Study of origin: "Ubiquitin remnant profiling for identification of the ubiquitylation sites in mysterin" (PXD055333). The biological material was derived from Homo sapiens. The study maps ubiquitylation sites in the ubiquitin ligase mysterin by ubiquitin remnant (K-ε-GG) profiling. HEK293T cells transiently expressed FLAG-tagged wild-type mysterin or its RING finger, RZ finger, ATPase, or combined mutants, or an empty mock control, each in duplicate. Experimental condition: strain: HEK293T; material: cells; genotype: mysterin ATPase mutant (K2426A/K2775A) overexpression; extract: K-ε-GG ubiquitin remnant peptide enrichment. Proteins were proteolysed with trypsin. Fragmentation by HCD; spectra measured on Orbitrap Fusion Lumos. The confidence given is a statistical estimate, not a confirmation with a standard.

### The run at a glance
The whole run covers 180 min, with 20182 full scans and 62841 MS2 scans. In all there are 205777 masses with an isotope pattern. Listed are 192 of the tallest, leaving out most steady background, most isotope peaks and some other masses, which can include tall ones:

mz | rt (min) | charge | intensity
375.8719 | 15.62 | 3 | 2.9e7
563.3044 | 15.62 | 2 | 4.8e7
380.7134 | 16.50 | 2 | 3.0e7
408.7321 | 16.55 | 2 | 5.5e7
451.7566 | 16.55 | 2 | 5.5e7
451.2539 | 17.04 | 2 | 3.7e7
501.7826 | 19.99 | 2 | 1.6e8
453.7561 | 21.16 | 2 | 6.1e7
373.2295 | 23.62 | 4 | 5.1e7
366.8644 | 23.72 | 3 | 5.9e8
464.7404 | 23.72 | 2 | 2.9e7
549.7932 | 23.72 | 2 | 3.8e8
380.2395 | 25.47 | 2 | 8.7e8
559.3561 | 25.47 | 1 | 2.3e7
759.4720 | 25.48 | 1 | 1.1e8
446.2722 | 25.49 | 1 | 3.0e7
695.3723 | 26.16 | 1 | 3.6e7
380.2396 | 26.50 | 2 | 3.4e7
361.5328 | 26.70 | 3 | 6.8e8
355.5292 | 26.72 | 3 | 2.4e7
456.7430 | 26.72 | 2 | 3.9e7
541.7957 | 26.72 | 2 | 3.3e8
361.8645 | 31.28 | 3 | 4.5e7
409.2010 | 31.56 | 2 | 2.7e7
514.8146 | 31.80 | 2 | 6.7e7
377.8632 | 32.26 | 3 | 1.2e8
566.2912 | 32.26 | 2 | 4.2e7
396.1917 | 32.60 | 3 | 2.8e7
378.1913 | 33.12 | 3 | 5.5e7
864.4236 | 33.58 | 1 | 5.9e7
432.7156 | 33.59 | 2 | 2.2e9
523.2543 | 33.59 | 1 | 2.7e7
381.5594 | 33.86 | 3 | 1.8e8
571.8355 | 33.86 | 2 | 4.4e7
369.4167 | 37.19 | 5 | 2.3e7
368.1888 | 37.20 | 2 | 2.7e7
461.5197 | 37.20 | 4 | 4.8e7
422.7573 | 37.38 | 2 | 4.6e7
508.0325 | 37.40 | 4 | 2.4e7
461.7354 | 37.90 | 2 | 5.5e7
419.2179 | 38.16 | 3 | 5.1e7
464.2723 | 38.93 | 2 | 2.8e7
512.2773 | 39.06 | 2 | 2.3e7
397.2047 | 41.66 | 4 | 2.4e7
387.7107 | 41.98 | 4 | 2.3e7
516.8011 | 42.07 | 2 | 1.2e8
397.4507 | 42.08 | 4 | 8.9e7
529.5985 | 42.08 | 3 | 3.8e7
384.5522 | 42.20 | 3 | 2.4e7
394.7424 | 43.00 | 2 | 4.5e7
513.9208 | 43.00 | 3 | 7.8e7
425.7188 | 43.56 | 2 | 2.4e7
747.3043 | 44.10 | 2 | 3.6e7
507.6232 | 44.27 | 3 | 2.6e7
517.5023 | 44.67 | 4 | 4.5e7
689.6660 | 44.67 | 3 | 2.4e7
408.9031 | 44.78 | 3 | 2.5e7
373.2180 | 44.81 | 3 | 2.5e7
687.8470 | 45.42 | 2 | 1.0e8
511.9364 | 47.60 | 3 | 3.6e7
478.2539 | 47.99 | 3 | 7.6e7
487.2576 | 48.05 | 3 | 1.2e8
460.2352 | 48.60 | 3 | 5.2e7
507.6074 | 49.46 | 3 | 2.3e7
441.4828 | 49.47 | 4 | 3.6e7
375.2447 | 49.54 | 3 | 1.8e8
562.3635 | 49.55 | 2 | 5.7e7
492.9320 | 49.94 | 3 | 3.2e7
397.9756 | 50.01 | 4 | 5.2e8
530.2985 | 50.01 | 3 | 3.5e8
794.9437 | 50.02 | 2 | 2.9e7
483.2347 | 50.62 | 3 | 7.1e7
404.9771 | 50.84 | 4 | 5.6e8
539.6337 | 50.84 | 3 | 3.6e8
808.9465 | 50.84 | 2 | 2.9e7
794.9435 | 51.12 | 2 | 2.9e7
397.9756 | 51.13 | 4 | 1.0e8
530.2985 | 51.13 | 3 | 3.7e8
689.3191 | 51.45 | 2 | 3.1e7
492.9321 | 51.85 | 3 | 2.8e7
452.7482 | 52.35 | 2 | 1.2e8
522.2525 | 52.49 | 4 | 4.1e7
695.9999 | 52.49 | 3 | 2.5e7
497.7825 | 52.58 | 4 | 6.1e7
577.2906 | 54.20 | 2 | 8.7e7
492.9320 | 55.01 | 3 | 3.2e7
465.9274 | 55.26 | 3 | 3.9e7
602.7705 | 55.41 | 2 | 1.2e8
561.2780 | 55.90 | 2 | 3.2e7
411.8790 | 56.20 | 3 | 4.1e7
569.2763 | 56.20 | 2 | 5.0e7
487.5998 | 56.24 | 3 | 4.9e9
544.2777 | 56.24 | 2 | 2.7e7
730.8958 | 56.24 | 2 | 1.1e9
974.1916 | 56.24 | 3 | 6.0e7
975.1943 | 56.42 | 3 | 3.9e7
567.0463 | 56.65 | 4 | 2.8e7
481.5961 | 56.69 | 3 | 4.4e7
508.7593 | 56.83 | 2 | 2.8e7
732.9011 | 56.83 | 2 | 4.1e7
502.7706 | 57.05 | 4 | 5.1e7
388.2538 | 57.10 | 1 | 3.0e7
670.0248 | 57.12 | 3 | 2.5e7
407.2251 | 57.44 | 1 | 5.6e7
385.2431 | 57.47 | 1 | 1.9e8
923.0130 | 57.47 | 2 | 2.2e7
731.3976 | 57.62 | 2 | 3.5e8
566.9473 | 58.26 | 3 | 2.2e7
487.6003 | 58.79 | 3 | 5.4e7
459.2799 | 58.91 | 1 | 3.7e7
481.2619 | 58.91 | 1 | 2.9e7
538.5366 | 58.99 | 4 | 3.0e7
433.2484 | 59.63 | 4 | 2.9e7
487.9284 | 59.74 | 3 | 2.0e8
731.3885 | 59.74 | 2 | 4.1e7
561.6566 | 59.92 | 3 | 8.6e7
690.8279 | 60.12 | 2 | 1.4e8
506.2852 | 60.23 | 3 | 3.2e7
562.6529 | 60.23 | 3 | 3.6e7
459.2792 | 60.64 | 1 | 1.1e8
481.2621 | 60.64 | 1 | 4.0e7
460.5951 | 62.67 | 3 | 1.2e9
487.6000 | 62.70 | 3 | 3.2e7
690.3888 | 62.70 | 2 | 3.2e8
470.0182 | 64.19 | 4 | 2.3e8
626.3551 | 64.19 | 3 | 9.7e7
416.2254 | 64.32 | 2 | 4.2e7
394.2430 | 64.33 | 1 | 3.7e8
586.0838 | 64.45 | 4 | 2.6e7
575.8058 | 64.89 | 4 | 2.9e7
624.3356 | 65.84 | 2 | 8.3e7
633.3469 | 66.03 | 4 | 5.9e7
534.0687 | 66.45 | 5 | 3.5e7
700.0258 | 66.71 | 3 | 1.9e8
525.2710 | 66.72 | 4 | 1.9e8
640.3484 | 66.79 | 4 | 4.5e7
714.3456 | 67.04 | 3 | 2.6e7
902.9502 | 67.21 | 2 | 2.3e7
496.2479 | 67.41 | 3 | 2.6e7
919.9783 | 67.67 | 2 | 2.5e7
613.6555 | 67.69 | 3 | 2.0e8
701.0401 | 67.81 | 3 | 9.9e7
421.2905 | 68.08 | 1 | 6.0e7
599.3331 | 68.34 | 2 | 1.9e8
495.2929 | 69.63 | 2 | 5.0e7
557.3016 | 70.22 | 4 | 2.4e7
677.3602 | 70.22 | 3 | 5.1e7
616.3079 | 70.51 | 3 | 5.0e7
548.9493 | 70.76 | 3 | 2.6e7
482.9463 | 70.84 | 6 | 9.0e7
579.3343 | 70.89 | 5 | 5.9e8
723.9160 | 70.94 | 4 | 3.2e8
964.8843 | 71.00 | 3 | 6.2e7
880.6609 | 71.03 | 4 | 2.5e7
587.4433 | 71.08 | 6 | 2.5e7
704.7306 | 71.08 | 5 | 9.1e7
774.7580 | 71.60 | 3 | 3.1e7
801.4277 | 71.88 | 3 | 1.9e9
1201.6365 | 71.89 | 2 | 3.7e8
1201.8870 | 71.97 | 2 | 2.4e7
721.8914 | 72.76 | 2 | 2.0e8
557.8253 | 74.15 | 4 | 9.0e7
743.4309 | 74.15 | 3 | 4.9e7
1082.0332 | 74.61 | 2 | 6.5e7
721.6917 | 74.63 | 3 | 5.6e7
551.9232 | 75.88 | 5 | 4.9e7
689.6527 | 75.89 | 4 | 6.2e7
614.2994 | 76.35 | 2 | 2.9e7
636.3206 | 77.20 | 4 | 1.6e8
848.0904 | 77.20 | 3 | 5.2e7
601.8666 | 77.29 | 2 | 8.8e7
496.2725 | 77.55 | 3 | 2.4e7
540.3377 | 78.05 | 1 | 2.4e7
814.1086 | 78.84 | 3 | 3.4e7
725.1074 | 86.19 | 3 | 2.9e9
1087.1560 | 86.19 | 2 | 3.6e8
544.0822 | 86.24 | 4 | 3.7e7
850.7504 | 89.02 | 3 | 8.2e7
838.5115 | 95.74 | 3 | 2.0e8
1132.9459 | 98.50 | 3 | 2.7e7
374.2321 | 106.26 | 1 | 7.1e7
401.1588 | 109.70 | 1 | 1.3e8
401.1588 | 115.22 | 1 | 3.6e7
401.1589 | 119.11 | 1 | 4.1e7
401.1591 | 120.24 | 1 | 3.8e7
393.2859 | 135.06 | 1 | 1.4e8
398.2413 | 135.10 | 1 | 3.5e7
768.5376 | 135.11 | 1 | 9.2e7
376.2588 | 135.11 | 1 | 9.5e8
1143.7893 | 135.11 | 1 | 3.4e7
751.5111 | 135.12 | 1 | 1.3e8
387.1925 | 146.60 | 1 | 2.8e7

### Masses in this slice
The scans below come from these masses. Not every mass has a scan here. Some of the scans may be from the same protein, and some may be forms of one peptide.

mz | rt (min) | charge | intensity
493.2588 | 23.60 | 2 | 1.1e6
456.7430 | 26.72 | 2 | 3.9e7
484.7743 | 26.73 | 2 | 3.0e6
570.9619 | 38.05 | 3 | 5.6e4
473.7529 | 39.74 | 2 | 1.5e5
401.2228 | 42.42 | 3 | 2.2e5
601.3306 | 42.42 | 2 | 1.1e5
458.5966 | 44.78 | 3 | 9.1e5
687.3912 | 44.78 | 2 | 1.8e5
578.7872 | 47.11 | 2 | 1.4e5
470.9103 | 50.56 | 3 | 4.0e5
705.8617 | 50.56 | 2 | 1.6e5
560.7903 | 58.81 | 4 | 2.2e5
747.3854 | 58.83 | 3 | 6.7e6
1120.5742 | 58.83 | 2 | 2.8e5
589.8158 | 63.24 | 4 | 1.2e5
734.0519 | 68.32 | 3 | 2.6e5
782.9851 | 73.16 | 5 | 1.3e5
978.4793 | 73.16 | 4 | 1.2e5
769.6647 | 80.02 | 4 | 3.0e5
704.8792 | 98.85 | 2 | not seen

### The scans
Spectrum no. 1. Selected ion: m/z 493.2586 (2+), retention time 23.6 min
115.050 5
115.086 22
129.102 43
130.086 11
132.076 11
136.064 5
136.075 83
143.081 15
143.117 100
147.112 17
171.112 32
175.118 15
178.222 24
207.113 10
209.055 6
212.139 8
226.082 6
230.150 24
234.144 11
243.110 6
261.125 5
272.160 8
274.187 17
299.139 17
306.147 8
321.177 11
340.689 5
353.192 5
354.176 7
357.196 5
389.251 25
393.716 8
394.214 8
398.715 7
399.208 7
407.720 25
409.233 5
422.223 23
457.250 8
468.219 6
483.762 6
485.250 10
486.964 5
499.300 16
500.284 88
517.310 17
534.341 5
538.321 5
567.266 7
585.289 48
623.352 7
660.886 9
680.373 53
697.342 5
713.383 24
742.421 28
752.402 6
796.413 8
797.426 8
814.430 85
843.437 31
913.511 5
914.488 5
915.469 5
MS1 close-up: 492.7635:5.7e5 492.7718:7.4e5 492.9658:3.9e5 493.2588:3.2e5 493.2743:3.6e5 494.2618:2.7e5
Fragment assignments: 147.112 is y1; 389.251 is y2; 517.310 is y3; 680.373 is y4; 340.689 is y4²⁺; 843.437 is y5; 422.223 is y5²⁺; 914.488 is y6; 143.081 is b2; 306.147 is b3; 129.102 is y1-H2O; 130.086 is y1-NH3; 499.300 is y3-H2O; 500.284 is y3-NH3; 115.086 is a2; 136.075 is Imm-Y
ID: AAYYQK(gg)K (secure, 99%)
From: Syntaxin-12 (STX12, Q86Y82)
Apparently also in the isolation window: AVTKYTSSK (2+), giving 171.112 is b2; 234.144 is y2; 272.160 is b3; 321.177 is y3; 585.289 is y5; 713.383 is y6; 814.430 is y7

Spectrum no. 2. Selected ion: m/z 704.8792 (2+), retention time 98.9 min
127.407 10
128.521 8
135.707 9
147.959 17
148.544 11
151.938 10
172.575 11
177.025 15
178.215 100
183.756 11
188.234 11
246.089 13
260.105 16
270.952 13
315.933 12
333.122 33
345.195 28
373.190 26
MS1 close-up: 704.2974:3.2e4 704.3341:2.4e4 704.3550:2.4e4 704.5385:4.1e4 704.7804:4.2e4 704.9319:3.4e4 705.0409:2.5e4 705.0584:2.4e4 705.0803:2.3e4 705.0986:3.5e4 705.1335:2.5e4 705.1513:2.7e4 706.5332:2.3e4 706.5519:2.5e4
Fragment assignments: no assignments
ID: no reliable match

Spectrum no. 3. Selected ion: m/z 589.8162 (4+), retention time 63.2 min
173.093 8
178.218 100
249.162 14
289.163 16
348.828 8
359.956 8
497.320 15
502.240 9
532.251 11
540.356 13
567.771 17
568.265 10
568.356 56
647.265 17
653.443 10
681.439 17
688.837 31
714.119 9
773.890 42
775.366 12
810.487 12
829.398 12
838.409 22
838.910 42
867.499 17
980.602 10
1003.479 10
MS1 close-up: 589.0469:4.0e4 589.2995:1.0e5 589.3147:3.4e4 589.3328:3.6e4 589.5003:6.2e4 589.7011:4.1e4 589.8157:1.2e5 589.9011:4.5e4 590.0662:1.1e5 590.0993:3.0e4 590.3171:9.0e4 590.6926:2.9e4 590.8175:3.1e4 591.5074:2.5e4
Fragment assignments: 289.163 is y3; 532.251 is y5; 647.265 is y6; 775.366 is y7; 1003.479 is y9; 502.240 is y9²⁺; 567.771 is y10²⁺; 688.837 is y11²⁺; 773.890 is y13²⁺; 838.409 is y14²⁺; 497.320 is b4; 249.162 is b4²⁺; 568.356 is b5; 681.439 is b6; 810.487 is b7; 867.499 is b8; 980.602 is b9; 829.398 is y14-H2O²⁺; 653.443 is a6; 838.910 is y14²⁺ iso1
ID: RVLQALEGLK(gg)MVEKDQDGGR (secure, 99%)
From: Small ribosomal subunit protein eS19 (RPS19, P39019)

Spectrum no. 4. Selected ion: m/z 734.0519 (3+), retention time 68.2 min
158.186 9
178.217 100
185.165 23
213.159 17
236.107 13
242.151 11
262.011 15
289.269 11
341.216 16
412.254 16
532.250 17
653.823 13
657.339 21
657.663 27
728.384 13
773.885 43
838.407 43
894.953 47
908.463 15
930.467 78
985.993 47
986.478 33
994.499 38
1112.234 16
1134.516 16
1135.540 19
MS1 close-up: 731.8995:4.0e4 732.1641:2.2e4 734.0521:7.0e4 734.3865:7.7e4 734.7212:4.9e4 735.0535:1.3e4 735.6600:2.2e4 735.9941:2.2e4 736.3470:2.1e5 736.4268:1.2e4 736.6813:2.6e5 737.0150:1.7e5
Against scan 3, this peptide measures about 156.10 Da lighter. The peaks in common include scan 3's y5, y13²⁺ and y14²⁺. Shifted by that mass: that scan's b4 to 341.216 (b3 here), b5 to 412.254 (b4 here).
Fragment assignments: 532.250 is y5; 1134.516 is y10; 773.885 is y13²⁺; 838.407 is y14²⁺; 894.953 is y15²⁺; 930.467 is y16²⁺; 994.499 is y17²⁺; 213.159 is b2; 341.216 is b3; 412.254 is b4; 985.993 is y17-NH3²⁺; 185.165 is a2; 728.384 is p-NH3³⁺; 242.151 is int. LQ
ID: VLQALEGLK(gg)MVEKDQDGGR (probable, 90%)
From: Small ribosomal subunit protein eS19 (RPS19, P39019)

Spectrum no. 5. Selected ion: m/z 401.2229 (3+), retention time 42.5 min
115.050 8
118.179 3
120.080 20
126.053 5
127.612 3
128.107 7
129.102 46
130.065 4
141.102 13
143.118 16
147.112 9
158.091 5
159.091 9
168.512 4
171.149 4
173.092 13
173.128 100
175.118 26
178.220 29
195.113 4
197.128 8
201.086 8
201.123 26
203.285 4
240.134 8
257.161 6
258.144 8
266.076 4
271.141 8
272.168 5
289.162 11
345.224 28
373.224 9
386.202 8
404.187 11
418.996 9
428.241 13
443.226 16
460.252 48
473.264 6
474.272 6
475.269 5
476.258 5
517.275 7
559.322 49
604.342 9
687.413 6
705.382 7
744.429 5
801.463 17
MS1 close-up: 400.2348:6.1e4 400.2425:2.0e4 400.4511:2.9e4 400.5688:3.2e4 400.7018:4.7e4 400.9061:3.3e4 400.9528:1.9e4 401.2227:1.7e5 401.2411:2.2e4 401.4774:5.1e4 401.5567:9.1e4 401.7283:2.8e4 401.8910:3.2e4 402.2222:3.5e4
Fragment assignments: 175.118 is y1; 345.224 is y3; 460.252 is y4; 559.322 is y5; 801.463 is y6; 201.123 is b2; 158.091 is y1-NH3; 257.161 is y2-NH3; 443.226 is y4-NH3; 173.128 is a2; 173.092 is int. AE-CO; 201.086 is int. AE
ID: TVAEK(gg)VDAVR (secure, 99%)
From: Lys-63-specific deubiquitinase BRCC36 (BRCC3, P46736)

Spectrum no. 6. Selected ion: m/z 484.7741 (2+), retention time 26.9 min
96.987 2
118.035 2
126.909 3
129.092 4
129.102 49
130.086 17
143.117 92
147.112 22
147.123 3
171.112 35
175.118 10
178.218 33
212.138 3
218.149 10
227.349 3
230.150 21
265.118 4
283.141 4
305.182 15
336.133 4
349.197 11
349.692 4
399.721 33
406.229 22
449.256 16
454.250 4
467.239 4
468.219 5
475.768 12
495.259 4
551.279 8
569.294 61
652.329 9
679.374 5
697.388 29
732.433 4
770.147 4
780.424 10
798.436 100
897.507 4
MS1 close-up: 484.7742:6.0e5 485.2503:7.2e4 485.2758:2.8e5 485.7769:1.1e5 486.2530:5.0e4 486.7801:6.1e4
Fragment assignments: 147.112 is y1; 218.149 is y2; 305.182 is y3; 406.229 is y4; 569.294 is y5; 697.388 is y6; 349.197 is y6²⁺; 798.436 is y7; 399.721 is y7²⁺; 897.507 is y8; 449.256 is y8²⁺; 171.112 is b2; 129.102 is y1-H2O; 130.086 is y1-NH3; 551.279 is y5-H2O; 679.374 is y6-H2O; 780.424 is y7-H2O; 143.117 is a2; 475.768 is p-H2O²⁺; 212.138 is int. TK-H2O; 230.150 is int. TK; 265.118 is int. YT
ID: AVTKYTSAK (secure, 99%)
From: Histone H2B type 1-K (H2BC12, O60814) (or a close relative)

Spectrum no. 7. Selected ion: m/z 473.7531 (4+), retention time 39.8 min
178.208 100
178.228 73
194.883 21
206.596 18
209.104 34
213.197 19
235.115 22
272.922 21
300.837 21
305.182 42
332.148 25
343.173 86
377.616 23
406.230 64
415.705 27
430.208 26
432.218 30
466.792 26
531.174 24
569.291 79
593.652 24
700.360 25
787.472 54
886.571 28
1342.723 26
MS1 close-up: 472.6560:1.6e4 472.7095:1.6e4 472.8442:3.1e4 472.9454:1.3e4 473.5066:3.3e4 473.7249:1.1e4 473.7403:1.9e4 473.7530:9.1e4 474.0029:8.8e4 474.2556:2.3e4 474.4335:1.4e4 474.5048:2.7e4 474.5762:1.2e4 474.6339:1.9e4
Compared with scan 6, the neutral mass is about 923.45 Da heavier. Recurring here: that scan's y3, y4 and y5.
Fragment assignments: 305.182 is y3; 406.230 is y4; 569.291 is y5; 209.104 is b2; 432.218 is b9-H2O²⁺
ID: HAVSEGTKAVTK(gg)YTSAK (favoured, 75%); or HAVSEGTK(gg)AVTKYTSAK (outside chance, 15%)
The fragments leave the site open.
From: Histone H2B type 1-K (H2BC12, O60814) (or a close relative)

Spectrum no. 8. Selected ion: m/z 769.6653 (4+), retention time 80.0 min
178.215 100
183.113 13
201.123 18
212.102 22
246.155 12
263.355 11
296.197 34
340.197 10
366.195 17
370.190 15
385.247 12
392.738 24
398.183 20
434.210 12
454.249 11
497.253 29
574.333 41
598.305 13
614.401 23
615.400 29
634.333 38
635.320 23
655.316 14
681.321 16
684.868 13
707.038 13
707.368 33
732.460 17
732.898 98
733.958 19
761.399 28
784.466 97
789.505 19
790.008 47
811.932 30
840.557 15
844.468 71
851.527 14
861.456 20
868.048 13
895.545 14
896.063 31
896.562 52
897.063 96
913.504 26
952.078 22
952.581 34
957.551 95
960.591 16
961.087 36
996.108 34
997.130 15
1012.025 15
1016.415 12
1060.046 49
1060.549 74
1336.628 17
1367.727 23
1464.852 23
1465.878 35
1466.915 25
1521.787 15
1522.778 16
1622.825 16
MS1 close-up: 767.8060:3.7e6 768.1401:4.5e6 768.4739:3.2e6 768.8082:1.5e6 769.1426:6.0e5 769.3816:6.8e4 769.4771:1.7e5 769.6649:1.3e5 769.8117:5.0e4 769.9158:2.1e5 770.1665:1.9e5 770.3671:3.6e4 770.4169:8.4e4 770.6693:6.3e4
Fragment assignments: 246.155 is y2; 574.333 is y6; 784.466 is y8; 392.738 is y8²⁺; 913.504 is y9; 1367.727 is y12; 732.898 is y13²⁺; 1521.787 is y14; 761.399 is y14²⁺; 1622.825 is y15; 811.932 is y15²⁺; 861.456 is y16²⁺; 1060.046 is y20²⁺; 707.038 is y20³⁺; 201.123 is b2; 634.333 is b7; 366.195 is b8²⁺; 844.468 is b9; 957.551 is b10; 183.113 is b2-H2O; 212.102 is int. PGG; 398.183 is int. PGGW; 497.253 is int. PGGWV; 681.321 is int. PPDK(gg)E; 1060.549 is y20²⁺ iso1; 1522.778 is y14 iso1
ID: LSPGHAAPLLPGGWVTGPPDK(gg)EPLGSAIAR (probable, 90%)
From: Proline-rich transmembrane protein 4 (PRRT4, C9JH25)

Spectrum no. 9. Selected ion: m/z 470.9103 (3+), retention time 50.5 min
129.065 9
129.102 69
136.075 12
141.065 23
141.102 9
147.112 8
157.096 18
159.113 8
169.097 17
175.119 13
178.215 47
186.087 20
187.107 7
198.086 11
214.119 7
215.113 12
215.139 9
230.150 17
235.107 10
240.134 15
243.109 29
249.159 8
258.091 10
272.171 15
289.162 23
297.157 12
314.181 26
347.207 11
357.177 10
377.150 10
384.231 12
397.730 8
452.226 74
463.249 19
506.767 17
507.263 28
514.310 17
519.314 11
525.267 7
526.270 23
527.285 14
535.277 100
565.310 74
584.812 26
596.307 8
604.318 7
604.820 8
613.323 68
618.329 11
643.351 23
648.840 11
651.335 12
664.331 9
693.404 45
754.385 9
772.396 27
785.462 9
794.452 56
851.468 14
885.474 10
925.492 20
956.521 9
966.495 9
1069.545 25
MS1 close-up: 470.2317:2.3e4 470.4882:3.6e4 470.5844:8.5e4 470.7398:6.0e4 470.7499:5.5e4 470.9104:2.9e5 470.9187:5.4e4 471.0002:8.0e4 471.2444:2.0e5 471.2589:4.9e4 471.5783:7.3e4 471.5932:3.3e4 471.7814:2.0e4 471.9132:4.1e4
Fragment assignments: 175.119 is y1; 289.162 is y3; 452.226 is y4; 565.310 is y5; 693.404 is y6; 347.207 is y6²⁺; 794.452 is y7; 397.730 is y7²⁺; 925.492 is y8; 463.249 is y8²⁺; 506.767 is y9²⁺; 1069.545 is y10; 535.277 is y10²⁺; 584.812 is y11²⁺; 613.323 is y12²⁺; 648.840 is y13²⁺; 186.087 is b3; 243.109 is b4; 215.113 is y2-NH3; 526.270 is y10-H2O²⁺; 604.318 is y12-H2O²⁺; 129.065 is int. GA; 129.102 is int. GV-CO; 157.096 is int. GV; 214.119 is int. GVG; 230.150 is int. TK; 377.150 is int. GSMT; 136.075 is Imm-Y; 604.820 is y12-H2O²⁺ iso1
ID: GGAGVGSMTKIYGGR (secure, 99%)
From: Small ribosomal subunit protein eS19 (RPS19, P39019)

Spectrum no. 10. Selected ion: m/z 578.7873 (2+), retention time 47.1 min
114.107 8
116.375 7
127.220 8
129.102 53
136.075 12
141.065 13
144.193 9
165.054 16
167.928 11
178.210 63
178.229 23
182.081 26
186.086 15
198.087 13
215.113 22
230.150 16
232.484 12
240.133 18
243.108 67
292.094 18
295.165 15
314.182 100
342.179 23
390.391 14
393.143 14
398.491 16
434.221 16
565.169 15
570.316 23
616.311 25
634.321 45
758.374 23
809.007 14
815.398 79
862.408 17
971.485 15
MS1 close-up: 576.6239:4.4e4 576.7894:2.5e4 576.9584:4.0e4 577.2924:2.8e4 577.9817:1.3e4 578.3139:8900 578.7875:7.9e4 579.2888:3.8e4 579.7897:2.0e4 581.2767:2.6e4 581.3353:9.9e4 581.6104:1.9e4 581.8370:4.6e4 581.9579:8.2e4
Compared with scan 9, the neutral mass is about 254.15 Da lighter. Shared peaks include scan 9's b3 and b4. Shifted by that mass: that scan's y10 to 815.398 (y7 here).
Fragment assignments: 182.081 is y1; 295.165 is y2; 758.374 is y6; 815.398 is y7; 971.485 is y9; 186.086 is b3; 243.108 is b4; 342.179 is b5; 862.408 is b10; 215.113 is a4; 314.182 is a5; 292.094 is int. GSM(ox); 393.143 is int. GSM(ox)T; 136.075 is Imm-Y
ID: GGAGVGSM(ox)TKIY (secure, 99%)
From: Small ribosomal subunit protein eS19 (RPS19, P39019)

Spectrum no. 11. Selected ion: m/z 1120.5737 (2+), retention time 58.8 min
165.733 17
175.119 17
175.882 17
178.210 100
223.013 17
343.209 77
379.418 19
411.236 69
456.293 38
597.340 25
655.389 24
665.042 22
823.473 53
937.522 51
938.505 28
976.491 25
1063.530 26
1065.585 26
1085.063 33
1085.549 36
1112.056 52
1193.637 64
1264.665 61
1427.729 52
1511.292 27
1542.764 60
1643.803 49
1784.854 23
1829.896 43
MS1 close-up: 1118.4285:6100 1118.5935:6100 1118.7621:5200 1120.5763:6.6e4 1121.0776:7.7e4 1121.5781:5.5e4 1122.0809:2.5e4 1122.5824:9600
Fragment assignments: 175.119 is y1; 343.209 is y3; 456.293 is y4; 655.389 is y6; 823.473 is y8; 937.522 is y9; 1065.585 is y10; 1193.637 is y11; 1264.665 is y12; 1427.729 is y13; 1542.764 is y14; 1643.803 is y15; 1829.896 is y17; 1085.063 is y19²⁺; 411.236 is b3; 597.340 is b5; 976.491 is b8; 1784.854 is b16; 1112.056 is p-NH3²⁺
ID: APK(gg)SVTDYAQQNPAAQIPAR (secure, 99%)
From: Isoform 6 of Unconventional myosin-VI (MYO6, Q9UM54-6)

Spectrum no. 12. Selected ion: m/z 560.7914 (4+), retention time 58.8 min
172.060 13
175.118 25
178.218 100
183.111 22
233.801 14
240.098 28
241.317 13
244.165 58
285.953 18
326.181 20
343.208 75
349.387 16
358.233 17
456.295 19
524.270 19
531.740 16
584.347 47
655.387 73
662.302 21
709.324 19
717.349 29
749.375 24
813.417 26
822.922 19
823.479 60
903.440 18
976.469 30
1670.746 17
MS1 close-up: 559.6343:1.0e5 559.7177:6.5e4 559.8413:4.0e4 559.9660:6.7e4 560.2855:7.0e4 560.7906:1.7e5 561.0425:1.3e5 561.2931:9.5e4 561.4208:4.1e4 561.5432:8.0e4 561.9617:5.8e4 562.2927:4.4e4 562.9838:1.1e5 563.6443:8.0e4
Same neutral mass as scan 11, at another charge and at about the same time. The peaks in common include scan 11's b8, y1, y3, y4, y6 and y8.
Fragment assignments: 175.118 is y1; 343.208 is y3; 456.295 is y4; 584.347 is y5; 655.387 is y6; 823.479 is y8; 813.417 is b7; 976.469 is b8; 326.181 is y3-NH3
ID: APK(gg)SVTDYAQQNPAAQIPAR (probable, 90%)
From: Isoform 6 of Unconventional myosin-VI (MYO6, Q9UM54-6)

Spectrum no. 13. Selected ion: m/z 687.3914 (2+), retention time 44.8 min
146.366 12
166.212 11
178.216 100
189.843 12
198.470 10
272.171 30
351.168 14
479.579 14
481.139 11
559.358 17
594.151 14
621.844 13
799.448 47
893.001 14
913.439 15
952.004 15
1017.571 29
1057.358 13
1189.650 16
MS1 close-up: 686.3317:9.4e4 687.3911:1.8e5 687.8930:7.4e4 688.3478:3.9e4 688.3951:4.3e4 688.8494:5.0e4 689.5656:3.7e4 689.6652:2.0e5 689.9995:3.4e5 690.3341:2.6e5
Fragment assignments: 559.358 is y5; 1017.571 is y8; 1189.650 is y10; 621.844 is y11-H2O²⁺
ID: IATASEK(gg)GTLIR (probable, 90%)
From: WD repeat domain phosphoinositide-interacting protein 3 (WDR45B, Q5MNZ6)

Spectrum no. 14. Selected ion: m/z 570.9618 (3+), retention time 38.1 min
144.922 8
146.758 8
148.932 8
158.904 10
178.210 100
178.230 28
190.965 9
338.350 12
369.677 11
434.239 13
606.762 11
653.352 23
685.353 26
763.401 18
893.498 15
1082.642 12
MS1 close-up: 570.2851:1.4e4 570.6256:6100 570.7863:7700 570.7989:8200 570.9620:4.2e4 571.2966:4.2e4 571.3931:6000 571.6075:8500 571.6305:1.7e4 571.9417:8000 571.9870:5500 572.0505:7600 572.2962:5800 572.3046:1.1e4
Fragment assignments: 685.353 is y12²⁺; 763.401 is y14²⁺; 653.352 is y12-CH4SO²⁺
ID: GGAGVGSM(ox)TKIYGGRQR (uncertain, 60%)
From: Small ribosomal subunit protein eS19 (RPS19, P39019), if the peptide is right

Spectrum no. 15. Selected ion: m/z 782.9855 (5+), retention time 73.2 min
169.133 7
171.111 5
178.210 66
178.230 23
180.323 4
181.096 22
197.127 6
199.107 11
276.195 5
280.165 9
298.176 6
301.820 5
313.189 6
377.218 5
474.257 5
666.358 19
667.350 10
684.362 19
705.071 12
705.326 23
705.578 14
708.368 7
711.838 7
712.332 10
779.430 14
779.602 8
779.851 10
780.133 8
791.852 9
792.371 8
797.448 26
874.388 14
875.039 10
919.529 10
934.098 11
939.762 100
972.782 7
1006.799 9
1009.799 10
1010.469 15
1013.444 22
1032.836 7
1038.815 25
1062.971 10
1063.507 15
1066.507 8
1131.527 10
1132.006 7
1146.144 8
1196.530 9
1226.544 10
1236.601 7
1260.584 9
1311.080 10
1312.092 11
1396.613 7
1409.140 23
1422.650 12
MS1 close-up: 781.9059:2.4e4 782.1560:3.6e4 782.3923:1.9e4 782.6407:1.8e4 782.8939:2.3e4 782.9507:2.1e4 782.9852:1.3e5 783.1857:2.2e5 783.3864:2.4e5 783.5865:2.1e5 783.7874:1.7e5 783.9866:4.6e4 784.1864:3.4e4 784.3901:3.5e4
Fragment assignments: 181.096 is y3²⁺; 708.368 is y6; 1066.507 is y9; 1226.544 is y10; 1422.650 is y12; 711.838 is y12²⁺; 791.852 is y13²⁺; 1013.444 is y18²⁺; 1062.971 is y19²⁺; 1131.527 is y20²⁺; 1260.584 is y22²⁺; 1311.080 is y23²⁺; 874.388 is y23³⁺; 1409.140 is y25²⁺; 939.762 is y25³⁺; 972.782 is y26³⁺; 1038.815 is y28³⁺; 684.362 is b5; 797.448 is b6; 666.358 is b5-H2O; 667.350 is b5-NH3; 779.430 is b6-H2O; 1236.601 is b22-NH3²⁺; 169.133 is int. VP-CO; 171.111 is int. GL; 197.127 is int. VP; 199.107 is int. PT; 280.165 is int. PTV-H2O; 298.176 is int. PTV
ID: EK(gg)IQALPTVPVTEEHVGSGLEC(cam)PVC(cam)KDDYALGER (probable, 90%)
From: E3 ubiquitin-protein ligase RNF126 (RNF126, Q9BV68)

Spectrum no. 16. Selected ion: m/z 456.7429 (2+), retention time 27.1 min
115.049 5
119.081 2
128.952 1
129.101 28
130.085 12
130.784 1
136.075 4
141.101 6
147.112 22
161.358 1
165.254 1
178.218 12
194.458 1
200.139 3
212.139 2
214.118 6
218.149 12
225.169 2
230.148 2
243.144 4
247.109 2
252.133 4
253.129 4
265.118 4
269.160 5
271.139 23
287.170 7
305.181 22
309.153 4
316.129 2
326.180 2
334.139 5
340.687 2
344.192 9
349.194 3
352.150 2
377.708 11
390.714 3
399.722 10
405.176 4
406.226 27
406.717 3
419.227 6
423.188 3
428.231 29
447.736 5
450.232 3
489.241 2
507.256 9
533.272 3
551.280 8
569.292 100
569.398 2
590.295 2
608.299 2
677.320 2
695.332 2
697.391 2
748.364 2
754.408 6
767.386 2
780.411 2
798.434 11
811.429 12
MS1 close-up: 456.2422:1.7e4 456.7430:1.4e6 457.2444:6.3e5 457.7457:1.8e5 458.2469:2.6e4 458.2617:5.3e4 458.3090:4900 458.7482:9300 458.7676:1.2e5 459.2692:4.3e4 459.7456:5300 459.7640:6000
Relative to scan 6, the neutral mass is about 56.06 Da lighter. The two peak together, so the shorter may have broken off the longer in the ion source. The peaks in common include scan 6's y1, y2, y3, y4 and y5.
Fragment assignments: 147.112 is y1; 218.149 is y2; 305.181 is y3; 406.226 is y4; 569.292 is y5; 811.429 is y6; 344.192 is b2; 507.256 is b3; 608.299 is b4; 695.332 is b5; 129.101 is y1-H2O; 130.085 is y1-NH3; 200.139 is y2-H2O; 287.170 is y3-H2O; 551.280 is y5-H2O; 326.180 is b2-H2O; 489.241 is b3-H2O; 590.295 is b4-H2O; 677.320 is b5-H2O; 748.364 is b6-H2O; 447.736 is p-H2O²⁺; 247.109 is int. YT-H2O; 265.118 is int. YT; 334.139 is int. YTS-H2O; 352.150 is int. YTS; 423.188 is int. YTSA; 136.075 is Imm-Y
ID: TK(gg)YTSAK (secure, 99%)
From: Histone H2B type 1-K (H2BC12, O60814) (or a close relative)

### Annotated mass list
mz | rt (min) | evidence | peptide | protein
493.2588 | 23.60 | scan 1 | AAYYQK(gg)K | STX12
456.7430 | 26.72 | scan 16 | TK(gg)YTSAK | H2BC12 (or a close relative)
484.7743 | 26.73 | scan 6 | AVTKYTSAK | H2BC12 (or a close relative)
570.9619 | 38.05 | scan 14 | GGAGVGSM(ox)TKIYGGRQR (uncertain) | RPS19, if the peptide is right
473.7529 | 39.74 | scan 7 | HAVSEGTKAVTK(gg)YTSAK (site uncertain) | H2BC12 (or a close relative)
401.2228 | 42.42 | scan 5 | TVAEK(gg)VDAVR | BRCC3
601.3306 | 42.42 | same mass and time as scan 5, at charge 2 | TVAEK(gg)VDAVR | BRCC3
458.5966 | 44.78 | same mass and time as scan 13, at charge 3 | IATASEK(gg)GTLIR | WDR45B
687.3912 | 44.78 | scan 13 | IATASEK(gg)GTLIR | WDR45B
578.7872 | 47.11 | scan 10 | GGAGVGSM(ox)TKIY | RPS19
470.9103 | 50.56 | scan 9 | GGAGVGSMTKIYGGR | RPS19
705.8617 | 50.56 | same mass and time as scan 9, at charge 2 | GGAGVGSMTKIYGGR | RPS19
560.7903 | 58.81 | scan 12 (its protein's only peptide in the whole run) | APK(gg)SVTDYAQQNPAAQIPAR | MYO6 (rests on one peptide)
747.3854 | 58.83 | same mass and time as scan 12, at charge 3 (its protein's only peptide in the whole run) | APK(gg)SVTDYAQQNPAAQIPAR | MYO6 (rests on one peptide)
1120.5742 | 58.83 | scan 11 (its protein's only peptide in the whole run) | APK(gg)SVTDYAQQNPAAQIPAR | MYO6 (rests on one peptide)
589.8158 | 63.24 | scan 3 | RVLQALEGLK(gg)MVEKDQDGGR | RPS19
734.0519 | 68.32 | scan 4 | VLQALEGLK(gg)MVEKDQDGGR | RPS19
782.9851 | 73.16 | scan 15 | EK(gg)IQALPTVPVTEEHVGSGLEC(cam)PVC(cam)KDDYALGER | RNF126
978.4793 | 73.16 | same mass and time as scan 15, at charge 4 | EK(gg)IQALPTVPVTEEHVGSGLEC(cam)PVC(cam)KDDYALGER | RNF126
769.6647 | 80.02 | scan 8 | LSPGHAAPLLPGGWVTGPPDK(gg)EPLGSAIAR | PRRT4
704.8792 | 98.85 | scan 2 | unassigned | -

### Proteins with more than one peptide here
- Scans 3, 4, 9 and 10: 4 peptides of Small ribosomal subunit protein eS19 (RPS19, P39019). These scans cover residues 68-82 and 102-121 of its 145 residues. Scan 14 may belong here too.
- Scans 6, 7 and 16: 3 peptides of Histone H2B type 1-K (H2BC12, O60814). These scans cover residues 110-126 of its 126 residues. Each could also come from a close relative.